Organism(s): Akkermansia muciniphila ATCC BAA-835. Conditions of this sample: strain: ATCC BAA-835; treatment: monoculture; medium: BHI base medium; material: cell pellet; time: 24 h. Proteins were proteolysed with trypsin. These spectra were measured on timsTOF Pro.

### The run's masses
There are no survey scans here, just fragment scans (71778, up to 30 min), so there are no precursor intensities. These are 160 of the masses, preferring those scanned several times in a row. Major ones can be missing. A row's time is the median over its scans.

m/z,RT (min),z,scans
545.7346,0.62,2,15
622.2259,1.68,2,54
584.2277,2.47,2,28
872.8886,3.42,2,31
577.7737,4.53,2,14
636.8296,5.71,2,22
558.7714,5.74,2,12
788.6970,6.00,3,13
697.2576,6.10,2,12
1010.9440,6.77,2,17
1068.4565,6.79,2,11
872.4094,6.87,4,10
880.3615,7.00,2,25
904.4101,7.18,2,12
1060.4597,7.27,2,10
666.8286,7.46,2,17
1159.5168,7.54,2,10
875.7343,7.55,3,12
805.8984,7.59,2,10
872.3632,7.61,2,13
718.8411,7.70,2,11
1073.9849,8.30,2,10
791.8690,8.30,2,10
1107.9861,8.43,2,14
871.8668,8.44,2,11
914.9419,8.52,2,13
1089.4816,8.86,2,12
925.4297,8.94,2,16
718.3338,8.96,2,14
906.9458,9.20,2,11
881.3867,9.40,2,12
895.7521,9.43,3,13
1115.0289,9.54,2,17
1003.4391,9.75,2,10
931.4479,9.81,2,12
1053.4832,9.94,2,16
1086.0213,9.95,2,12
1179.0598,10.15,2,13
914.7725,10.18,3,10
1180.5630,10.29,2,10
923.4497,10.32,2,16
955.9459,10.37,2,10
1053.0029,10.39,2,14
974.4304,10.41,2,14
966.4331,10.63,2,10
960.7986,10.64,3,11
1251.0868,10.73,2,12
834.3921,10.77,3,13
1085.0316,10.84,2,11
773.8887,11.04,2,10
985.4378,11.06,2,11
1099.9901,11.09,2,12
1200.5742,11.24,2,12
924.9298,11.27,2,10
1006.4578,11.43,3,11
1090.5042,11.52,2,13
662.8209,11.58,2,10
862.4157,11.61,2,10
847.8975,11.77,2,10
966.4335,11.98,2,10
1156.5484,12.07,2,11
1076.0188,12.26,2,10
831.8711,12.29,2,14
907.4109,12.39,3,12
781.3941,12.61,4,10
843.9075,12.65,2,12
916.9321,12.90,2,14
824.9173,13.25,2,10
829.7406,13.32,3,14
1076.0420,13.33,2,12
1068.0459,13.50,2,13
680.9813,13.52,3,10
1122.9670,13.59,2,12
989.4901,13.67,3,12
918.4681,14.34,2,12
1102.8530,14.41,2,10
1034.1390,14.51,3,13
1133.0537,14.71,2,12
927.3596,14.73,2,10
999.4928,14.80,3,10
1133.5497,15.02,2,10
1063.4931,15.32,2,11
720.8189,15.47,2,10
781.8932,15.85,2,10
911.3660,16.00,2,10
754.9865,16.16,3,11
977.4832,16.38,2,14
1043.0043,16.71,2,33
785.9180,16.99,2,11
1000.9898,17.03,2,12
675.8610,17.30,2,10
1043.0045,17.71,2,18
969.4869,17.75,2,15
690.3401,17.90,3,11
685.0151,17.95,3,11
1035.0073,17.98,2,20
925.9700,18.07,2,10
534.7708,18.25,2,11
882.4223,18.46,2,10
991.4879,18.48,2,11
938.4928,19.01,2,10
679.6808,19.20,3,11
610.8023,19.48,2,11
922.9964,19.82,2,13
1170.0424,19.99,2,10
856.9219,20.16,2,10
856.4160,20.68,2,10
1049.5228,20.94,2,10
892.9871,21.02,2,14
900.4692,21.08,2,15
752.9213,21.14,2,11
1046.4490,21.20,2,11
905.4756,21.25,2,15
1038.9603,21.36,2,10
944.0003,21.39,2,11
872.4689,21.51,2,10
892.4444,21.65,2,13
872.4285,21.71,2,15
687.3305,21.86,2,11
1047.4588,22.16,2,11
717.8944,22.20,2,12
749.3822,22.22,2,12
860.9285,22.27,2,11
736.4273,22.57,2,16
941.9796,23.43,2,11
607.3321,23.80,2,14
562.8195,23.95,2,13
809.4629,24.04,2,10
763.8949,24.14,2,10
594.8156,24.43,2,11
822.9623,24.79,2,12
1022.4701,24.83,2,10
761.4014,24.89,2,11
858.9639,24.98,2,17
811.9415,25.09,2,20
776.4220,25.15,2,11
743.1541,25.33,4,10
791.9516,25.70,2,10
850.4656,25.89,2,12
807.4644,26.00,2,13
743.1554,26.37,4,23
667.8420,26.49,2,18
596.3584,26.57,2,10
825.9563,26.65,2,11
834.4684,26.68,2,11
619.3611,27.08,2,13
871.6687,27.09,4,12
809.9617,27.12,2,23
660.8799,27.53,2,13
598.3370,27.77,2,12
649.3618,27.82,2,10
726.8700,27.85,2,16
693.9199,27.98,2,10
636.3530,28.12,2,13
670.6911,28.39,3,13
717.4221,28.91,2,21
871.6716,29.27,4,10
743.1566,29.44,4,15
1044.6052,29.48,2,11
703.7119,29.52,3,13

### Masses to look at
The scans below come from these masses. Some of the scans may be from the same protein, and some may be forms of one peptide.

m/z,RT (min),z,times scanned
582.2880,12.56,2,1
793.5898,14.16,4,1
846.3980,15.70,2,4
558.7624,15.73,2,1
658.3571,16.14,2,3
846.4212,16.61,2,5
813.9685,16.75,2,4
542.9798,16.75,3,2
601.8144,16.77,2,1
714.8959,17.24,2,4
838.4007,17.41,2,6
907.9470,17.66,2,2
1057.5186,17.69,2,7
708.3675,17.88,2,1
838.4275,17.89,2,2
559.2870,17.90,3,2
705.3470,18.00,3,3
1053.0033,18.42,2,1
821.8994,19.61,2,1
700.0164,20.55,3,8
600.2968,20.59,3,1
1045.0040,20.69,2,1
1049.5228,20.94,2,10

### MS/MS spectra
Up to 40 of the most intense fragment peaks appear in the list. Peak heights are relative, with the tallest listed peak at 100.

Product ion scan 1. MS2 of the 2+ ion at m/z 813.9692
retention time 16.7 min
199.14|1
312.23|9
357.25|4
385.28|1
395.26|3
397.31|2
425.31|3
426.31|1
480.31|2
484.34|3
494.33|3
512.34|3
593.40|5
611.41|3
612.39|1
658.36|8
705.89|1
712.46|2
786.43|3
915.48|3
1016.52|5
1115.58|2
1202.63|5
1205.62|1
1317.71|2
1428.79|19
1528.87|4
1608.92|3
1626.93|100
Rank 1: VVLLSVTEGEDKPLK (99%)
Source protein: Hydrogenase accessory protein HypB (Amuc_1398, B2UKU9)
Peak assignments: 1626.93: prec; 1428.79: y13; 312.23: b3; 658.36: y12(2+); 1202.63: y11; 1016.52: y9; 593.40: b6-18; 357.25: y3; 915.48: y8; 494.33: b5-18; 786.43: y7; 512.34: b5; 484.34: a5; 425.31: b4; 611.41: b6; 1115.58: y10; 712.46: b7; 705.89: y13-18(2+); 199.14: b2

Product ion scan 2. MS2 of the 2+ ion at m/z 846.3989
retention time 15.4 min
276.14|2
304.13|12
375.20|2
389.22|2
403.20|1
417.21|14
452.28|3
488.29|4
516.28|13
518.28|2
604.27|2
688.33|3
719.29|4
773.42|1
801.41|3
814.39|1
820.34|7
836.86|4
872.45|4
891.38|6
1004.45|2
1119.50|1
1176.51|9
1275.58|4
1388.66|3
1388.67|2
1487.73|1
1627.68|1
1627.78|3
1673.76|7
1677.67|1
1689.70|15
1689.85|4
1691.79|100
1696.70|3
Rank 1: M[Oxidation]GVIVGDLATDNDAER (99%)
Source protein: Hydrogenase accessory protein HypB (Amuc_1398, B2UKU9)
Peak assignments: 1691.79: prec; 417.21: b4; 516.28: b5; 304.13: b3; 1176.51: y11; 820.34: y7; 891.38: y8; 872.45: b9; 719.29: y6; 1275.58: y12; 488.29: a5; 688.33: b7; 801.41: b8; 452.28: b5-64; 276.14: a3; 604.27: y5; 375.20: y3; 1004.45: y9; 389.22: a4; 1487.73: y14; 814.39: prec-64(2+); 773.42: a8

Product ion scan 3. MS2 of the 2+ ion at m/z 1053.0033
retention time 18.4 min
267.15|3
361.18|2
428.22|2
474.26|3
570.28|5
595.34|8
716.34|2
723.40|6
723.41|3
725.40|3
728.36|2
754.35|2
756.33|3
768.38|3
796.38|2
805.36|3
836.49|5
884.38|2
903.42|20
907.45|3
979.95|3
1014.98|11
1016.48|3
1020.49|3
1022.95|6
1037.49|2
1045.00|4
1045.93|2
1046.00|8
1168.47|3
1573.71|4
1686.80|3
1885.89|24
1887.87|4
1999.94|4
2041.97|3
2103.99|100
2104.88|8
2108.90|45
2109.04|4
Rank 1: ADIPVVQITTGTM[Oxidation]C[Trioxidation]HLDAR (35%)
Source protein: Hydrogenase accessory protein HypB (Amuc_1398, B2UKU9), if the peptide is right
Peak assignments: 903.42: y16(2+); 595.34: b6; 723.40: b7; 836.49: b8; 474.26: y4; 1168.47: y10; 805.36: y14(2+); 361.18: y3

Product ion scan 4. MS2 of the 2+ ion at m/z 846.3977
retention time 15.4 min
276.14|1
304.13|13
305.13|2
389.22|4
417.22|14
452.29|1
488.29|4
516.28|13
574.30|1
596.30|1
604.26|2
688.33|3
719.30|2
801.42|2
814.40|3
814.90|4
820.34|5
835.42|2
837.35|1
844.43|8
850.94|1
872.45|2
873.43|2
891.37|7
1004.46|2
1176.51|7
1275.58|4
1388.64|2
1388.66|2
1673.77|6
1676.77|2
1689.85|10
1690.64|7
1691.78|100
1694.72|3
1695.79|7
Same precursor as scan 2 and at about the same time. Shared peaks include that scan's b9, y5, y6, y7, y8, y9, y11 and y12.
Rank 1: M[Oxidation]GVIVGDLATDNDAER (99%)
Source protein: Hydrogenase accessory protein HypB (Amuc_1398, B2UKU9)
Peak assignments: 1691.78: prec; 417.22: b4; 304.13: b3; 516.28: b5; 1176.51: y11; 891.37: y8; 820.34: y7; 389.22: a4; 814.90: prec-64(2+) iso1; 488.29: a5; 1275.58: y12; 688.33: b7; 814.40: prec-64(2+); 801.42: b8; 1388.64: b14; 604.26: y5; 1388.66: y13; 872.45: b9; 719.30: y6; 1004.46: y9; 452.29: b5-64; 276.14: a3

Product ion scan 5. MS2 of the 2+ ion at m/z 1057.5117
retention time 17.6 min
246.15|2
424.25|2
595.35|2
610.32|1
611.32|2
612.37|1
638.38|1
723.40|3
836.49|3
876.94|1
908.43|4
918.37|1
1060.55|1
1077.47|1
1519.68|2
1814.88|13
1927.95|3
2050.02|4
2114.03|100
Rank 1: ADIPVVQITTGTM[Oxidation]C[Carbamidomethyl]HLDAR (90%)
Source protein: Hydrogenase accessory protein HypB (Amuc_1398, B2UKU9)
Peak assignments: 2114.03: prec; 1814.88: y16; 1927.95: y17; 723.40: b7; 246.15: y2; 611.32: y5; 424.25: internal PVVQ; 1519.68: y13; 638.38: internal PVVQIT

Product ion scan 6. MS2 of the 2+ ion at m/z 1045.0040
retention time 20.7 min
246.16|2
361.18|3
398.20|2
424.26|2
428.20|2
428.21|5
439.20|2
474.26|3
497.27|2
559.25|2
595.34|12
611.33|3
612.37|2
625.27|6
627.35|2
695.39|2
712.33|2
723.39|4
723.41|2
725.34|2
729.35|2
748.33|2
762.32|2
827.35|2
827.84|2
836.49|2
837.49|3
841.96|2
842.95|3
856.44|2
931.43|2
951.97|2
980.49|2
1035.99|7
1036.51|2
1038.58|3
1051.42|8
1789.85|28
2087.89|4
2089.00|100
Compared with scan 5, the neutral mass is about 25.02 Da lighter. Recurring here: scan 5's b7, y2 and y5. Moved by the same mass: that scan's y16 to 1789.85.
Rank 1: ADIPVVQITTGTMC[Trioxidation]HLDAR (90%)
Source protein: Hydrogenase accessory protein HypB (Amuc_1398, B2UKU9)
Peak assignments: 2089.00: prec; 1789.85: y16; 595.34: b6; 1051.42: y9; 1035.99: prec-18(2+); 361.18: y3; 611.33: y5; 1038.58: b10; 474.26: y4; 246.16: y2; 951.97: y17(2+); 762.32: y6; 836.49: b8; 1036.51: prec-17(2+); 723.41: b7; 424.26: internal PVVQ

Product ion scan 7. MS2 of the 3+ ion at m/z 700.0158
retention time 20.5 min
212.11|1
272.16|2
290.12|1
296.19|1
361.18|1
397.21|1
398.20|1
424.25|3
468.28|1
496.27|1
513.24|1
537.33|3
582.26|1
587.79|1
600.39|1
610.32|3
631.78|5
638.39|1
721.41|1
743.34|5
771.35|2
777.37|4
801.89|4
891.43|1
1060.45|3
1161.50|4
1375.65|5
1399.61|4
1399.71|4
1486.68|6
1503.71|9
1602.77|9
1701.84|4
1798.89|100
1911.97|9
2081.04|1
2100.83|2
Compared with scan 6, the neutral mass is about 9.03 Da heavier. Recurring here: scan 6's y3. Shifted by that mass: that scan's y6 to 771.35, y9 to 1060.45, y16 to 1798.89.
Rank 1: ADIPVVQITTGTMC[Carbamidomethyl]HLDAR (99%)
Source protein: Hydrogenase accessory protein HypB (Amuc_1398, B2UKU9)
Peak assignments: 1798.89: y16; 1503.71: y13; 1602.77: y14; 1911.97: y17; 1486.68: y13-17; 631.78: y11(2+); 743.34: y13-18(2+); 1375.65: y12; 801.89: y14(2+); 1701.84: y15; 1161.50: y10; 537.33: internal PVVQI; 1060.45: y9; 771.35: y6; 272.16: a3; 638.39: internal PVVQIT; 296.19: internal PVV; 468.28: a5; 891.43: y16-17(2+); 496.27: b5; 397.21: b4; 361.18: y3

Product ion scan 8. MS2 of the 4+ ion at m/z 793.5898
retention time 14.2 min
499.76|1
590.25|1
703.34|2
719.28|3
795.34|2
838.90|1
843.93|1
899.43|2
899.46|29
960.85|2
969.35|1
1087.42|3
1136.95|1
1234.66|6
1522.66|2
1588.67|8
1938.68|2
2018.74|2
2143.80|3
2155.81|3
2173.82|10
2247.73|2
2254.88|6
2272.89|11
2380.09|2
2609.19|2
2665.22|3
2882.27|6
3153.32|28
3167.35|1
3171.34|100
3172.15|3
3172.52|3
Rank 1: EC[Carbamidomethyl]GC[Carbamidomethyl]GGELSHESHGHGMDVHVPVLDANDR (90%)
Source protein: Hydrogenase accessory protein HypB (Amuc_1398, B2UKU9)
Peak assignments: 3171.34: prec; 899.46: y8; 2272.89: b21; 2173.82: b20; 2882.27: y27; 2254.88: b21-18; 1234.66: y11; 2155.81: b20-18; 1087.42: b20(2+); 2665.22: y25; 703.34: y6; 2018.74: b19-18; 499.76: y9(2+); 590.25: y5; 1136.95: b21(2+); 969.35: b18(2+)

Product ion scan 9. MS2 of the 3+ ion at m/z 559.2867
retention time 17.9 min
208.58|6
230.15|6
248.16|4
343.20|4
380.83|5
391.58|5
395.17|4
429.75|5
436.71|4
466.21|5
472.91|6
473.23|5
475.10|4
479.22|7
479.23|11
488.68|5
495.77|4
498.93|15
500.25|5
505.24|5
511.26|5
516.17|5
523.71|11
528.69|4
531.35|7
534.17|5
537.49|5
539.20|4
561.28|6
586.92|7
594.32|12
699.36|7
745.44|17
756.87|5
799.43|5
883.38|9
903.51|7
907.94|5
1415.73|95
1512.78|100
Rank 1: YPPMFHSADVALVTK (99%)
Source protein: Hydrogenase accessory protein HypB (Amuc_1398, B2UKU9)
Peak assignments: 1512.78: y14; 1415.73: y13; 745.44: y7; 594.32: y11(2+); 903.51: y9; 531.35: y5; 699.36: y13-18(2+); 230.15: y2-18; 466.21: b8(2+); 248.16: y2

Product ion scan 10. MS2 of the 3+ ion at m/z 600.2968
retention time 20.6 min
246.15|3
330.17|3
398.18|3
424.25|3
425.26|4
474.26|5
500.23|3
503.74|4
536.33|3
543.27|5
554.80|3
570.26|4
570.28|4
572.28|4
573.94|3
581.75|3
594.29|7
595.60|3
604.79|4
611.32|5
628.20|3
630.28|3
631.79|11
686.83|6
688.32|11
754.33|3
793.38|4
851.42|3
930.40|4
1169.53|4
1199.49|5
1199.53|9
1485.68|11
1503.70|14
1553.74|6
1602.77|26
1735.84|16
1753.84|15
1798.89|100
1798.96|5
Against scan 7, the neutral mass is about 299.16 Da lighter. The peaks in common include that scan's y11(2+), y13 and y14.
Rank 1: PVVQITTGTMC[Carbamidomethyl]HLDAR (90%)
Source protein: Hydrogenase accessory protein HypB (Amuc_1398, B2UKU9)
Peak assignments: 1798.89: prec; 1602.77: y14; 1503.70: y13; 1485.68: y13-18; 688.32: y12(2+); 631.79: y11(2+); 594.29: prec-18(3+); 1553.74: b14; 611.32: y5; 474.26: y4; 793.38: y14-17(2+); 424.25: b4; 246.15: y2; 754.33: y6-17; 851.42: y15(2+)

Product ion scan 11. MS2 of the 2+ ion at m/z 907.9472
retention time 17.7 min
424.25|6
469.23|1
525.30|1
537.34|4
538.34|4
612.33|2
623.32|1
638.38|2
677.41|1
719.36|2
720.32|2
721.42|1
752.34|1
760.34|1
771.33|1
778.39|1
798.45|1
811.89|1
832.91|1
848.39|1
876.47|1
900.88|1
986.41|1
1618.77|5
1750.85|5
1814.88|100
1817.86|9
Rank 1: PVVQITTGTM[Oxidation]C[Carbamidomethyl]HLDAR (85%)
Source protein: Hydrogenase accessory protein HypB (Amuc_1398, B2UKU9)
Peak assignments: 1814.88: prec; 424.25: b4; 1618.77: y14; 537.34: b5; 719.36: b13-17(2+); 638.38: b6; 811.89: b15-18(2+); 721.42: b7-18; 760.34: y13(2+)

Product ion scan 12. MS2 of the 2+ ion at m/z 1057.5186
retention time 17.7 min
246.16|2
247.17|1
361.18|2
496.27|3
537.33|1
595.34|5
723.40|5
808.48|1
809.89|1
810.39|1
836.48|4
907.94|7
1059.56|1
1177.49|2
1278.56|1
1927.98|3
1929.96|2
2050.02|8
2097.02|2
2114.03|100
Same precursor as scan 5 and at about the same time. Shared peaks include scan 5's b7, y2 and y17.
Rank 1: ADIPVVQITTGTM[Oxidation]C[Carbamidomethyl]HLDAR (99%)
Source protein: Hydrogenase accessory protein HypB (Amuc_1398, B2UKU9)
Peak assignments: 2114.03: prec; 907.94: y16(2+); 723.40: b7; 595.34: b6; 836.48: b8; 496.27: b5; 1927.98: y17; 246.16: y2; 361.18: y3; 1177.49: y10; 1278.56: y11; 810.39: y14(2+) iso1; 809.89: y14(2+)

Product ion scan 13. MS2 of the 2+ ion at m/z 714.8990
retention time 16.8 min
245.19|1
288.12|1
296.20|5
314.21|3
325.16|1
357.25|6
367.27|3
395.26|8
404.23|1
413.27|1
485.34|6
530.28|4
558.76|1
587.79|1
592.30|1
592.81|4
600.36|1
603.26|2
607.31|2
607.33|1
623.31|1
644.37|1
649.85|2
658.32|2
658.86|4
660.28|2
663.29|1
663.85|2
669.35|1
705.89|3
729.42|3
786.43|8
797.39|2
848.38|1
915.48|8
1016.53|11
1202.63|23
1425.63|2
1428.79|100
Against scan 1, the neutral mass is about 198.14 Da lighter. The peaks in common include scan 1's y3, y7, y8, y9 and y11. Shifted by that mass: scan 1's b5 to 314.21 (b3 here), b6 to 413.27 (b4 here).
Rank 1: LLSVTEGEDKPLK (99%)
Source protein: Hydrogenase accessory protein HypB (Amuc_1398, B2UKU9)
Peak assignments: 1428.79: prec; 1202.63: y11; 1016.53: y9; 786.43: y7; 915.48: y8; 395.26: b4-18; 485.34: y4; 357.25: y3; 296.20: b3-18; 592.81: y11-18(2+); 705.89: prec-18(2+); 314.21: b3; 729.42: y6; 649.85: y12-17(2+); 288.12: internal TEG; 413.27: b4

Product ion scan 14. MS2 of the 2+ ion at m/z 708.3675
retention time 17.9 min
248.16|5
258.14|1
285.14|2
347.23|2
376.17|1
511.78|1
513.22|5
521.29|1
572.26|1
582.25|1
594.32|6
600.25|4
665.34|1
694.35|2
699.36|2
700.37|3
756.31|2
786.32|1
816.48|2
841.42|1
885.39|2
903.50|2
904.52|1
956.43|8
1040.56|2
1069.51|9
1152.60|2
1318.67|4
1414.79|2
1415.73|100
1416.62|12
Relative to scan 9, this peptide measures about 260.12 Da lighter. The peaks in common include that scan's y2, y9 and y11(2+).
Rank 1: PMFHSADVALVTK (99%)
Source protein: Hydrogenase accessory protein HypB (Amuc_1398, B2UKU9)
Peak assignments: 1415.73: prec; 1069.51: b10; 956.43: b9; 594.32: y11(2+); 248.16: y2; 513.22: b4; 600.25: b5; 1318.67: y12; 699.36: prec-18(2+); 885.39: b8; 816.48: y8; 347.23: y3; 903.50: y9; 1040.56: y10; 786.32: b7; 376.17: b3; 582.25: b5-18; 572.26: a5; 511.78: y10-18(2+)

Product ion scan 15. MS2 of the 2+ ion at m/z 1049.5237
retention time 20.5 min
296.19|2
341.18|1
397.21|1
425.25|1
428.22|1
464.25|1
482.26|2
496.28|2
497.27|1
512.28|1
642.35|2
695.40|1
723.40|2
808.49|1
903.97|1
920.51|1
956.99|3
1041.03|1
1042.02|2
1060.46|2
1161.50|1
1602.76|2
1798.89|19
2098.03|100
Same neutral mass as scan 7, at another charge and at about the same time. The peaks in common include scan 7's b4, b5, y9, y10, y14 and y16.
Rank 1: ADIPVVQITTGTMC[Carbamidomethyl]HLDAR (90%)
Source protein: Hydrogenase accessory protein HypB (Amuc_1398, B2UKU9)
Peak assignments: 2098.03: prec; 1798.89: y16; 1602.76: y14; 723.40: b7; 496.28: b5; 1060.46: y9; 920.51: b9-17; 1041.03: prec-17(2+); 397.21: b4; 1161.50: y10

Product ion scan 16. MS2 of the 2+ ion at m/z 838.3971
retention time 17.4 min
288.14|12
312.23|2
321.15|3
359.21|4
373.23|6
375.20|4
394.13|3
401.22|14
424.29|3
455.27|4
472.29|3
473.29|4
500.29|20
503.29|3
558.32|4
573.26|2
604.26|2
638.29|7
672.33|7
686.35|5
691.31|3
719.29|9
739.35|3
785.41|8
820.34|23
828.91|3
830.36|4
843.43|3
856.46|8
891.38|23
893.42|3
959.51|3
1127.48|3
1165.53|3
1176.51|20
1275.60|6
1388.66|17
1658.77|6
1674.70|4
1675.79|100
Against scan 4, the neutral mass is about 16.00 Da lighter. Recurring here: that scan's y5, y6, y7, y8, y11, y12 and y13. Shifted by that mass: scan 4's b4 to 401.22, b5 to 500.29, b7 to 672.33, b8 to 785.41, b9 to 856.46.
Rank 1: MGVIVGDLATDNDAER (99%)
Source protein: Hydrogenase accessory protein HypB (Amuc_1398, B2UKU9)
Peak assignments: 1675.79: prec; 891.38: y8; 820.34: y7; 1176.51: y11; 500.29: b5; 1388.66: y13; 401.22: b4; 288.14: b3; 719.29: y6; 785.41: b8; 856.46: b9; 638.29: y12(2+); 672.33: b7; 1275.60: y12; 373.23: a4; 375.20: y3; 472.29: a5; 312.23: internal VIV; 604.26: y5

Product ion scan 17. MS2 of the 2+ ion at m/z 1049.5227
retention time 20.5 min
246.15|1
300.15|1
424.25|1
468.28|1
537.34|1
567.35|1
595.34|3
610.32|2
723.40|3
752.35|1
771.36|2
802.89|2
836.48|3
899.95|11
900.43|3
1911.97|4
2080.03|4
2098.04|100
Compared with scan 6, this peptide measures about 9.04 Da heavier. Recurring here: that scan's b6, b7, b8 and y2. Moved by the same mass: that scan's y6 to 771.36.
Rank 1: ADIPVVQITTGTMC[Carbamidomethyl]HLDAR (90%)
Source protein: Hydrogenase accessory protein HypB (Amuc_1398, B2UKU9)
Peak assignments: 2098.04: prec; 899.95: y16(2+); 1911.97: y17; 836.48: b8; 595.34: b6; 723.40: b7; 771.36: y6; 537.34: internal PVVQI; 300.15: b3; 246.15: y2; 752.35: y13(2+); 424.25: internal PVVQ

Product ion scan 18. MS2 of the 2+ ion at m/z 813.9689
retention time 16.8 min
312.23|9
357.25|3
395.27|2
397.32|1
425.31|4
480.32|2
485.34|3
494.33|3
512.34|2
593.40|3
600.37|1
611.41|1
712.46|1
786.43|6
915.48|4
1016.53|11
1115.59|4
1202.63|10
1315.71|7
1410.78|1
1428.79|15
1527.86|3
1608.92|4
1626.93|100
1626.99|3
Same precursor as scan 1 and at about the same time. Recurring here: scan 1's b7, y3, y7, y8, y9, y10, y11 and y13.
Rank 1: VVLLSVTEGEDKPLK (99%)
Source protein: Hydrogenase accessory protein HypB (Amuc_1398, B2UKU9)
Peak assignments: 1626.93: prec; 1428.79: y13; 1016.53: y9; 1202.63: y11; 312.23: b3; 1315.71: y12; 786.43: y7; 1115.59: y10; 915.48: y8; 425.31: b4; 357.25: y3; 494.33: b5-18; 485.34: y4; 593.40: b6-18; 1527.86: y14; 512.34: b5; 1410.78: y13-18; 397.32: a4; 600.37: y5; 712.46: b7; 611.41: b6

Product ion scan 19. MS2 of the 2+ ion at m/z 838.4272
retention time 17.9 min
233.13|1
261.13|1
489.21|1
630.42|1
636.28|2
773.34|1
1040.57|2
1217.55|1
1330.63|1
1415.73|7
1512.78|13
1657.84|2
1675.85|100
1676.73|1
Against scan 14, the neutral mass is about 260.12 Da heavier. The peaks in common include scan 14's y10. Moved by the same mass: scan 14's b3 to 636.28 (b5 here), b4 to 773.34 (b6 here).
Rank 1: YPPMFHSADVALVTK (90%)
Source protein: Hydrogenase accessory protein HypB (Amuc_1398, B2UKU9)
Peak assignments: 1675.85: prec; 1512.78: y14; 1415.73: y13; 1040.57: y10; 636.28: b5; 489.21: b4; 773.34: b6; 630.42: y6; 233.13: a2

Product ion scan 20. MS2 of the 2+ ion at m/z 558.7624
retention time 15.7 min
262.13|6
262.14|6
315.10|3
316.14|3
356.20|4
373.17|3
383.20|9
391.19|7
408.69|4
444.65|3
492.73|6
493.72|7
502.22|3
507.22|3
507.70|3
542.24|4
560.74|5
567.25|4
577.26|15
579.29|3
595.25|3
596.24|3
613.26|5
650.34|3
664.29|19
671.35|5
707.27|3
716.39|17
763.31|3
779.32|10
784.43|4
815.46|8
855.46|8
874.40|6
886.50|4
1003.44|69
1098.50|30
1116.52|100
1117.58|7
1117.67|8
Rank 1: none found

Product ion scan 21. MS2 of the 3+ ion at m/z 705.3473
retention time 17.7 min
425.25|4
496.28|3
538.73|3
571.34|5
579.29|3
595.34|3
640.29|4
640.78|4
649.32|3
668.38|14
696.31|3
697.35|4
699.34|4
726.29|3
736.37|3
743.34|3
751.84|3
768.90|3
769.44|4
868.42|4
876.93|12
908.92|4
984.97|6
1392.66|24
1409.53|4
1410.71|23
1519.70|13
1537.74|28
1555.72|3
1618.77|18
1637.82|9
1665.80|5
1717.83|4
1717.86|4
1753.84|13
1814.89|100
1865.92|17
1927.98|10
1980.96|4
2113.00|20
The same neutral mass as scan 12, in a different charge state and at about the same time. The peaks in common include that scan's b5, b6 and y17.
Rank 1: ADIPVVQITTGTM[Oxidation]C[Carbamidomethyl]HLDAR (90%)
Source protein: Hydrogenase accessory protein HypB (Amuc_1398, B2UKU9)
Peak assignments: 1814.89: y16; 1618.77: y14; 1753.84: b16; 1519.70: y13; 1927.98: y17; 1717.83: y15; 699.34: prec-18(3+); 868.42: b16-18(2+); 595.34: b6; 496.28: b5; 538.73: y9(2+); 751.84: y13-17(2+); 696.31: y12(2+)

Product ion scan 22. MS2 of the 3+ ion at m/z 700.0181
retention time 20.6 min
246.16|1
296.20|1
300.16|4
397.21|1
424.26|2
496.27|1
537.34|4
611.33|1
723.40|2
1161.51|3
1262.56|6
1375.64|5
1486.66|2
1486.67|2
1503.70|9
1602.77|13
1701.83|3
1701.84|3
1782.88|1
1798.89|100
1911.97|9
Same neutral mass as scan 15, at another charge and at about the same time. Shared peaks include that scan's b4, b5, b7, y10, y14 and y16.
Rank 1: ADIPVVQITTGTMC[Carbamidomethyl]HLDAR (99%)
Source protein: Hydrogenase accessory protein HypB (Amuc_1398, B2UKU9)
Peak assignments: 1798.89: y16; 1602.77: y14; 1503.70: y13; 1911.97: y17; 1262.56: y11; 1375.64: y12; 537.34: internal PVVQI; 300.16: b3; 1701.84: y15; 1161.51: y10; 1486.67: y13-17; 424.26: internal PVVQ; 723.40: b7; 296.20: internal PVV; 246.16: y2; 397.21: b4; 496.27: b5; 611.33: y5

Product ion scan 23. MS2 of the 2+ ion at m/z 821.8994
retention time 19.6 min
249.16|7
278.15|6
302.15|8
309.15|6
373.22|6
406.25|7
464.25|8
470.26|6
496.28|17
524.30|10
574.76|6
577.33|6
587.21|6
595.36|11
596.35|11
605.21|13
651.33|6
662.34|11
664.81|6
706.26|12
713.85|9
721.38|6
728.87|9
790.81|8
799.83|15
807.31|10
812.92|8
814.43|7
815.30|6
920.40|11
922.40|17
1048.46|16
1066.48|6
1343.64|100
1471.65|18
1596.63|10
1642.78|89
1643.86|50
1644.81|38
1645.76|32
Compared with scan 7, this peptide measures about 455.24 Da lighter. The peaks in common include scan 7's b5. Moved by the same mass: scan 7's y9 to 605.21 (y5 here), y10 to 706.26 (y6 here), y12 to 920.40 (y8 here), y13 to 1048.46 (y9 here), y16 to 1343.64 (y12 here).
Rank 1: ADIPVVQITTGTMC[Carbamidomethyl]H (99%)
Source protein: Hydrogenase accessory protein HypB (Amuc_1398, B2UKU9)
Peak assignments: 1343.64: y12; 1642.78: prec; 496.28: b5; 1048.46: y9; 605.21: y5; 706.26: y6; 595.36: b6; 920.40: y8; 807.31: y7; 728.87: y13(2+); 577.33: b6-18; 587.21: y5-18

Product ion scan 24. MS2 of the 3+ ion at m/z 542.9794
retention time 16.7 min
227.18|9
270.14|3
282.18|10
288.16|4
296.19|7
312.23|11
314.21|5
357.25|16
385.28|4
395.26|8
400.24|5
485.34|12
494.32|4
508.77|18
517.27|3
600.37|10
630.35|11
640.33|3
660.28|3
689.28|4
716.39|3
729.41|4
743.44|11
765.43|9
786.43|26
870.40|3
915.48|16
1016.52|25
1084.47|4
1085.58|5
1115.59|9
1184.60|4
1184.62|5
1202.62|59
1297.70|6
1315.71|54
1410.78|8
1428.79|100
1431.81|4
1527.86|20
The same neutral mass as scan 18, at another charge and at about the same time. The peaks in common include that scan's y7, y8, y9, y10, y11, y12, y13 and y14.
Rank 1: VVLLSVTEGEDKPLK (99%)
Source protein: Hydrogenase accessory protein HypB (Amuc_1398, B2UKU9)
Peak assignments: 1428.79: y13; 1202.62: y11; 1315.71: y12; 786.43: y7; 1016.52: y9; 1527.86: y14; 508.77: y9(2+); 357.25: y3; 915.48: y8; 485.34: y4; 312.23: b3; 600.37: y5; 1115.59: y10; 227.18: internal LL; 1410.78: y13-18; 296.19: internal LLS-18; 1297.70: y12-18; 1184.62: y11-18; 314.21: internal LLS; 729.41: y6; 288.16: internal SVT; 270.14: internal SVT-18

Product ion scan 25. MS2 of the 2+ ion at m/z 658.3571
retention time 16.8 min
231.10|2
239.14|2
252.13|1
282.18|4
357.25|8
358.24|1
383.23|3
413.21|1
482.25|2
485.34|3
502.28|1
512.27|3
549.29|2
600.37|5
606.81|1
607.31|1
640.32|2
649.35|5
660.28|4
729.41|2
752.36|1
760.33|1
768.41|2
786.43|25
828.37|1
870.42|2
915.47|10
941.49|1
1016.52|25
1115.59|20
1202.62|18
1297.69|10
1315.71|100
Against scan 13, the neutral mass is about 113.08 Da lighter. Shared peaks include that scan's y3, y4, y6, y7, y8, y9 and y11.
Rank 1: LSVTEGEDKPLK (99%)
Source protein: Hydrogenase accessory protein HypB (Amuc_1398, B2UKU9)
Peak assignments: 1315.71: prec; 1016.52: y9; 786.43: y7; 1115.59: y10; 1202.62: y11; 915.47: y8; 357.25: y3; 649.35: prec-18(2+); 600.37: y5; 282.18: b3-18; 383.23: b4-18; 512.27: b5-18; 485.34: y4; 549.29: y10-18(2+); 768.41: y7-18; 729.41: y6; 231.10: internal TE

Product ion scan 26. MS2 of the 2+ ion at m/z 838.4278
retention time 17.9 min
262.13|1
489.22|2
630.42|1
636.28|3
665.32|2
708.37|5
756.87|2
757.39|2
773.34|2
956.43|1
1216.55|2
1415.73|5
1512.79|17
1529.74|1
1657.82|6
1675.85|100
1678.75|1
Same precursor as scan 19 and at about the same time. Shared peaks include that scan's b4, b5, b6, y6, y13 and y14.
Rank 1: YPPMFHSADVALVTK (99%)
Source protein: Hydrogenase accessory protein HypB (Amuc_1398, B2UKU9)
Peak assignments: 1675.85: prec; 1512.79: y14; 1415.73: y13; 708.37: y13(2+); 636.28: b5; 1216.55: b11; 665.32: b12(2+); 489.22: b4; 773.34: b6; 1529.74: b14; 630.42: y6

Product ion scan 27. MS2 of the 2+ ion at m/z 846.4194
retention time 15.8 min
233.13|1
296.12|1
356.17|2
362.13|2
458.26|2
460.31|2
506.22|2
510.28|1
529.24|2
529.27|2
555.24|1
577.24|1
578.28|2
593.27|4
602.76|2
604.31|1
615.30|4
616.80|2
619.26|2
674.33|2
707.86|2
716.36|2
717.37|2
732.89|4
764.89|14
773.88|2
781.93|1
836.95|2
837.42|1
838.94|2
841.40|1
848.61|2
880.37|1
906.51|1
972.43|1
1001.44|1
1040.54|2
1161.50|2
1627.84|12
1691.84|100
Rank 1: YPPM[Oxidation]FHSADVALVTK (90%)
Source protein: Hydrogenase accessory protein HypB (Amuc_1398, B2UKU9)
Peak assignments: 1691.84: prec; 764.89: y14(2+); 732.89: y14-64(2+); 716.36: y13(2+); 707.86: y13-17(2+); 460.31: y4; 1161.50: b10; 233.13: a2; 837.42: prec-18(2+)

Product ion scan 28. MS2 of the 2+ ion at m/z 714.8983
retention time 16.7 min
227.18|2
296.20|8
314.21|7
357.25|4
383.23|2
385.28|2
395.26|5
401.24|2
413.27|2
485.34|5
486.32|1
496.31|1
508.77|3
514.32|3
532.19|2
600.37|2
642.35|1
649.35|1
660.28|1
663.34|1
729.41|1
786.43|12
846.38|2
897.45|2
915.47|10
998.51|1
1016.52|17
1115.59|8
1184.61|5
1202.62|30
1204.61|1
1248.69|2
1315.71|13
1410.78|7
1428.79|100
Same precursor as scan 13 and at about the same time. The peaks in common include scan 13's b4, y3, y4, y6, y7, y8, y9 and y11.
Rank 1: LLSVTEGEDKPLK (99%)
Source protein: Hydrogenase accessory protein HypB (Amuc_1398, B2UKU9)
Peak assignments: 1428.79: prec; 1202.62: y11; 1016.52: y9; 1315.71: y12; 786.43: y7; 915.47: y8; 296.20: b3-18; 1115.59: y10; 314.21: b3; 485.34: y4; 395.26: b4-18; 1184.61: y11-18; 357.25: y3; 508.77: y9(2+); 514.32: b5; 227.18: b2; 385.28: a4; 600.37: y5; 897.45: y8-18; 401.24: internal LSVT; 413.27: b4; 496.31: b5-18; 649.35: y12-18(2+); 729.41: y6; 998.51: y9-18; 486.32: a5

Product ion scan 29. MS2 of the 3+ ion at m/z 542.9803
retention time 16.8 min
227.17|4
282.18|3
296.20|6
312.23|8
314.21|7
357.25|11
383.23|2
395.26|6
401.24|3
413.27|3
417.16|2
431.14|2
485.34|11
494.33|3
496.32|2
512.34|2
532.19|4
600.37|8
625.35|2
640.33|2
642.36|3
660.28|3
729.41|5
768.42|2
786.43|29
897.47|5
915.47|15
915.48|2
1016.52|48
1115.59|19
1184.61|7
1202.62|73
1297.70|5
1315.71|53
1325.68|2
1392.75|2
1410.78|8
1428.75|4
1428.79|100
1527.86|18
Same precursor as scan 24 and at about the same time. Shared peaks include scan 24's y7, y8, y9, y10, y11, y12, y13 and y14.
Rank 1: VVLLSVTEGEDKPLK (99%)
Source protein: Hydrogenase accessory protein HypB (Amuc_1398, B2UKU9)
Peak assignments: 1428.79: y13; 1202.62: y11; 1315.71: y12; 1016.52: y9; 786.43: y7; 1115.59: y10; 1527.86: y14; 485.34: y4; 357.25: y3; 1410.78: y13-18; 600.37: y5; 312.23: b3; 314.21: internal LLS; 1184.61: y11-18; 296.20: internal LLS-18; 729.41: y6; 897.47: y8-18; 1297.70: y12-18; 227.17: internal LL; 401.24: internal LSVT; 413.27: internal VLLS; 494.33: b5-18; 768.42: y7-18; 417.16: internal TEGE; 915.48: y8; 512.34: b5; 431.14: internal EGED

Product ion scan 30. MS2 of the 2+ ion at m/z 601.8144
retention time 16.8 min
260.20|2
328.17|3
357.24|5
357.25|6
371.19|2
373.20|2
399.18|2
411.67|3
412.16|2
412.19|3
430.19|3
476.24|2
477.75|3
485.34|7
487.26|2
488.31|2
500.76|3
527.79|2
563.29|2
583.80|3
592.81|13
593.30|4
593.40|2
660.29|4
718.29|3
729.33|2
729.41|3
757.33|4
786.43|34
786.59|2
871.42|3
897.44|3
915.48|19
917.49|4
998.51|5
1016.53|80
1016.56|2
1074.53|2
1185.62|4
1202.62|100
Relative to scan 25, the neutral mass is about 113.09 Da lighter. Shared peaks include that scan's y3, y4, y6, y7, y8 and y9.
Rank 1: SVTEGEDKPLK (99%)
Source protein: Hydrogenase accessory protein HypB (Amuc_1398, B2UKU9)
Peak assignments: 1202.62: prec; 1016.53: y9; 786.43: y7; 915.48: y8; 592.81: prec-18(2+); 485.34: y4; 357.25: y3; 998.51: y9-18; 593.30: prec-17(2+); 718.29: b7; 729.41: y6; 260.20: y2; 399.18: b4-18

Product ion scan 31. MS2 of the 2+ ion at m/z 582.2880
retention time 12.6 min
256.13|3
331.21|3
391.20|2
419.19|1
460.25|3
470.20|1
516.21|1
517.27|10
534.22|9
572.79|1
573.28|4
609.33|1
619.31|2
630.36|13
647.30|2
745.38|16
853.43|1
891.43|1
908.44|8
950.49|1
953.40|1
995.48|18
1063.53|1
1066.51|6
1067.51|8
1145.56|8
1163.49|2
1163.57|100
Rank 1: PASYDLGEGVR (99%)
Source protein: Hydrogenase accessory protein HypB (Amuc_1398, B2UKU9)
Peak assignments: 1163.57: prec; 995.48: y9; 745.38: y7; 630.36: y6; 517.27: y5; 534.22: b5; 1067.51: y10 iso1; 908.44: y8; 1066.51: y10; 573.28: prec-18(2+); 460.25: y4; 331.21: y3; 256.13: b3; 647.30: b6; 391.20: a4; 619.31: a6; 516.21: b5-18; 419.19: b4

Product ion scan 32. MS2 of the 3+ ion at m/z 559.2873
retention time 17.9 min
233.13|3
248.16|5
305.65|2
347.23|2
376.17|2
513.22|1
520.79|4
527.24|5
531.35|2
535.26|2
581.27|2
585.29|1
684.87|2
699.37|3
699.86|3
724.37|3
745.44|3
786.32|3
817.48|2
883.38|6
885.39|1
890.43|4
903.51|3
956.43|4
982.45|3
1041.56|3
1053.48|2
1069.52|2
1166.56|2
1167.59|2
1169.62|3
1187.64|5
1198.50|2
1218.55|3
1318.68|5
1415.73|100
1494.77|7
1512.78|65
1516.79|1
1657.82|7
The same precursor as scan 9 and at about the same time. Recurring here: that scan's y2, y5, y7, y9, y13 and y14.
Rank 1: YPPMFHSADVALVTK (99%)
Source protein: Hydrogenase accessory protein HypB (Amuc_1398, B2UKU9)
Peak assignments: 1415.73: y13; 1512.78: y14; 1494.77: y14-18; 1187.64: y11; 1318.68: y12; 248.16: y2; 520.79: y10(2+); 699.86: y13-17(2+); 233.13: a2; 745.44: y7; 699.37: y13-18(2+); 903.51: y9; 376.17: internal PMF; 347.23: y3; 531.35: y5

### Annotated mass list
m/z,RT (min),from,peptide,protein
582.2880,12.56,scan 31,PASYDLGEGVR,Hydrogenase accessory protein HypB (B2UKU9)
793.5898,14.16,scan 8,EC[Carbamidomethyl]GC[Carbamidomethyl]GGELSHESHGHGMDVHVPVLDANDR,Hydrogenase accessory protein HypB (B2UKU9)
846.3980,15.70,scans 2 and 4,M[Oxidation]GVIVGDLATDNDAER,Hydrogenase accessory protein HypB (B2UKU9)
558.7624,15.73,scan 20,unlabelled,-
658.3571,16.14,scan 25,LSVTEGEDKPLK,Hydrogenase accessory protein HypB (B2UKU9)
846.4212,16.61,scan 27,YPPM[Oxidation]FHSADVALVTK,Hydrogenase accessory protein HypB (B2UKU9)
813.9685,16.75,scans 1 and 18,VVLLSVTEGEDKPLK,Hydrogenase accessory protein HypB (B2UKU9)
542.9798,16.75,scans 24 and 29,VVLLSVTEGEDKPLK,Hydrogenase accessory protein HypB (B2UKU9)
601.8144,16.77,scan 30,SVTEGEDKPLK,Hydrogenase accessory protein HypB (B2UKU9)
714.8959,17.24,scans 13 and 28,LLSVTEGEDKPLK,Hydrogenase accessory protein HypB (B2UKU9)
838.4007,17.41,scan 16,MGVIVGDLATDNDAER,Hydrogenase accessory protein HypB (B2UKU9)
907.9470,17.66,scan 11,PVVQITTGTM[Oxidation]C[Carbamidomethyl]HLDAR,Hydrogenase accessory protein HypB (B2UKU9)
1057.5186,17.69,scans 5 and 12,ADIPVVQITTGTM[Oxidation]C[Carbamidomethyl]HLDAR,Hydrogenase accessory protein HypB (B2UKU9)
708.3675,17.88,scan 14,PMFHSADVALVTK,Hydrogenase accessory protein HypB (B2UKU9)
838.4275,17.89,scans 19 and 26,YPPMFHSADVALVTK,Hydrogenase accessory protein HypB (B2UKU9)
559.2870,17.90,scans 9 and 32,YPPMFHSADVALVTK,Hydrogenase accessory protein HypB (B2UKU9)
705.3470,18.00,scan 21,ADIPVVQITTGTM[Oxidation]C[Carbamidomethyl]HLDAR,Hydrogenase accessory protein HypB (B2UKU9)
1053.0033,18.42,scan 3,ADIPVVQITTGTM[Oxidation]C[Trioxidation]HLDAR (only a guess),"Hydrogenase accessory protein HypB (B2UKU9), if the peptide is right"
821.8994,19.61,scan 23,ADIPVVQITTGTMC[Carbamidomethyl]H,Hydrogenase accessory protein HypB (B2UKU9)
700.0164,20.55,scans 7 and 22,ADIPVVQITTGTMC[Carbamidomethyl]HLDAR,Hydrogenase accessory protein HypB (B2UKU9)
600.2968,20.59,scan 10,PVVQITTGTMC[Carbamidomethyl]HLDAR,Hydrogenase accessory protein HypB (B2UKU9)
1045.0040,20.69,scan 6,ADIPVVQITTGTMC[Trioxidation]HLDAR,Hydrogenase accessory protein HypB (B2UKU9)
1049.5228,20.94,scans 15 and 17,ADIPVVQITTGTMC[Carbamidomethyl]HLDAR,Hydrogenase accessory protein HypB (B2UKU9)

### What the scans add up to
- Scans 1, 2, 4, 5, 6, 7, 8, 9, 10, 11, 12, 13, 14, 15, 16, 17, 18, 19, 21, 22, 23, 24, 25, 26, 27, 28, 29, 30, 31 and 32: 12 peptides of Hydrogenase accessory protein HypB (Amuc_1398, B2UKU9). These scans cover residues 4-32, 76-91, 95-113 and 141-181 of its 246 residues. Scan 3 may belong here too.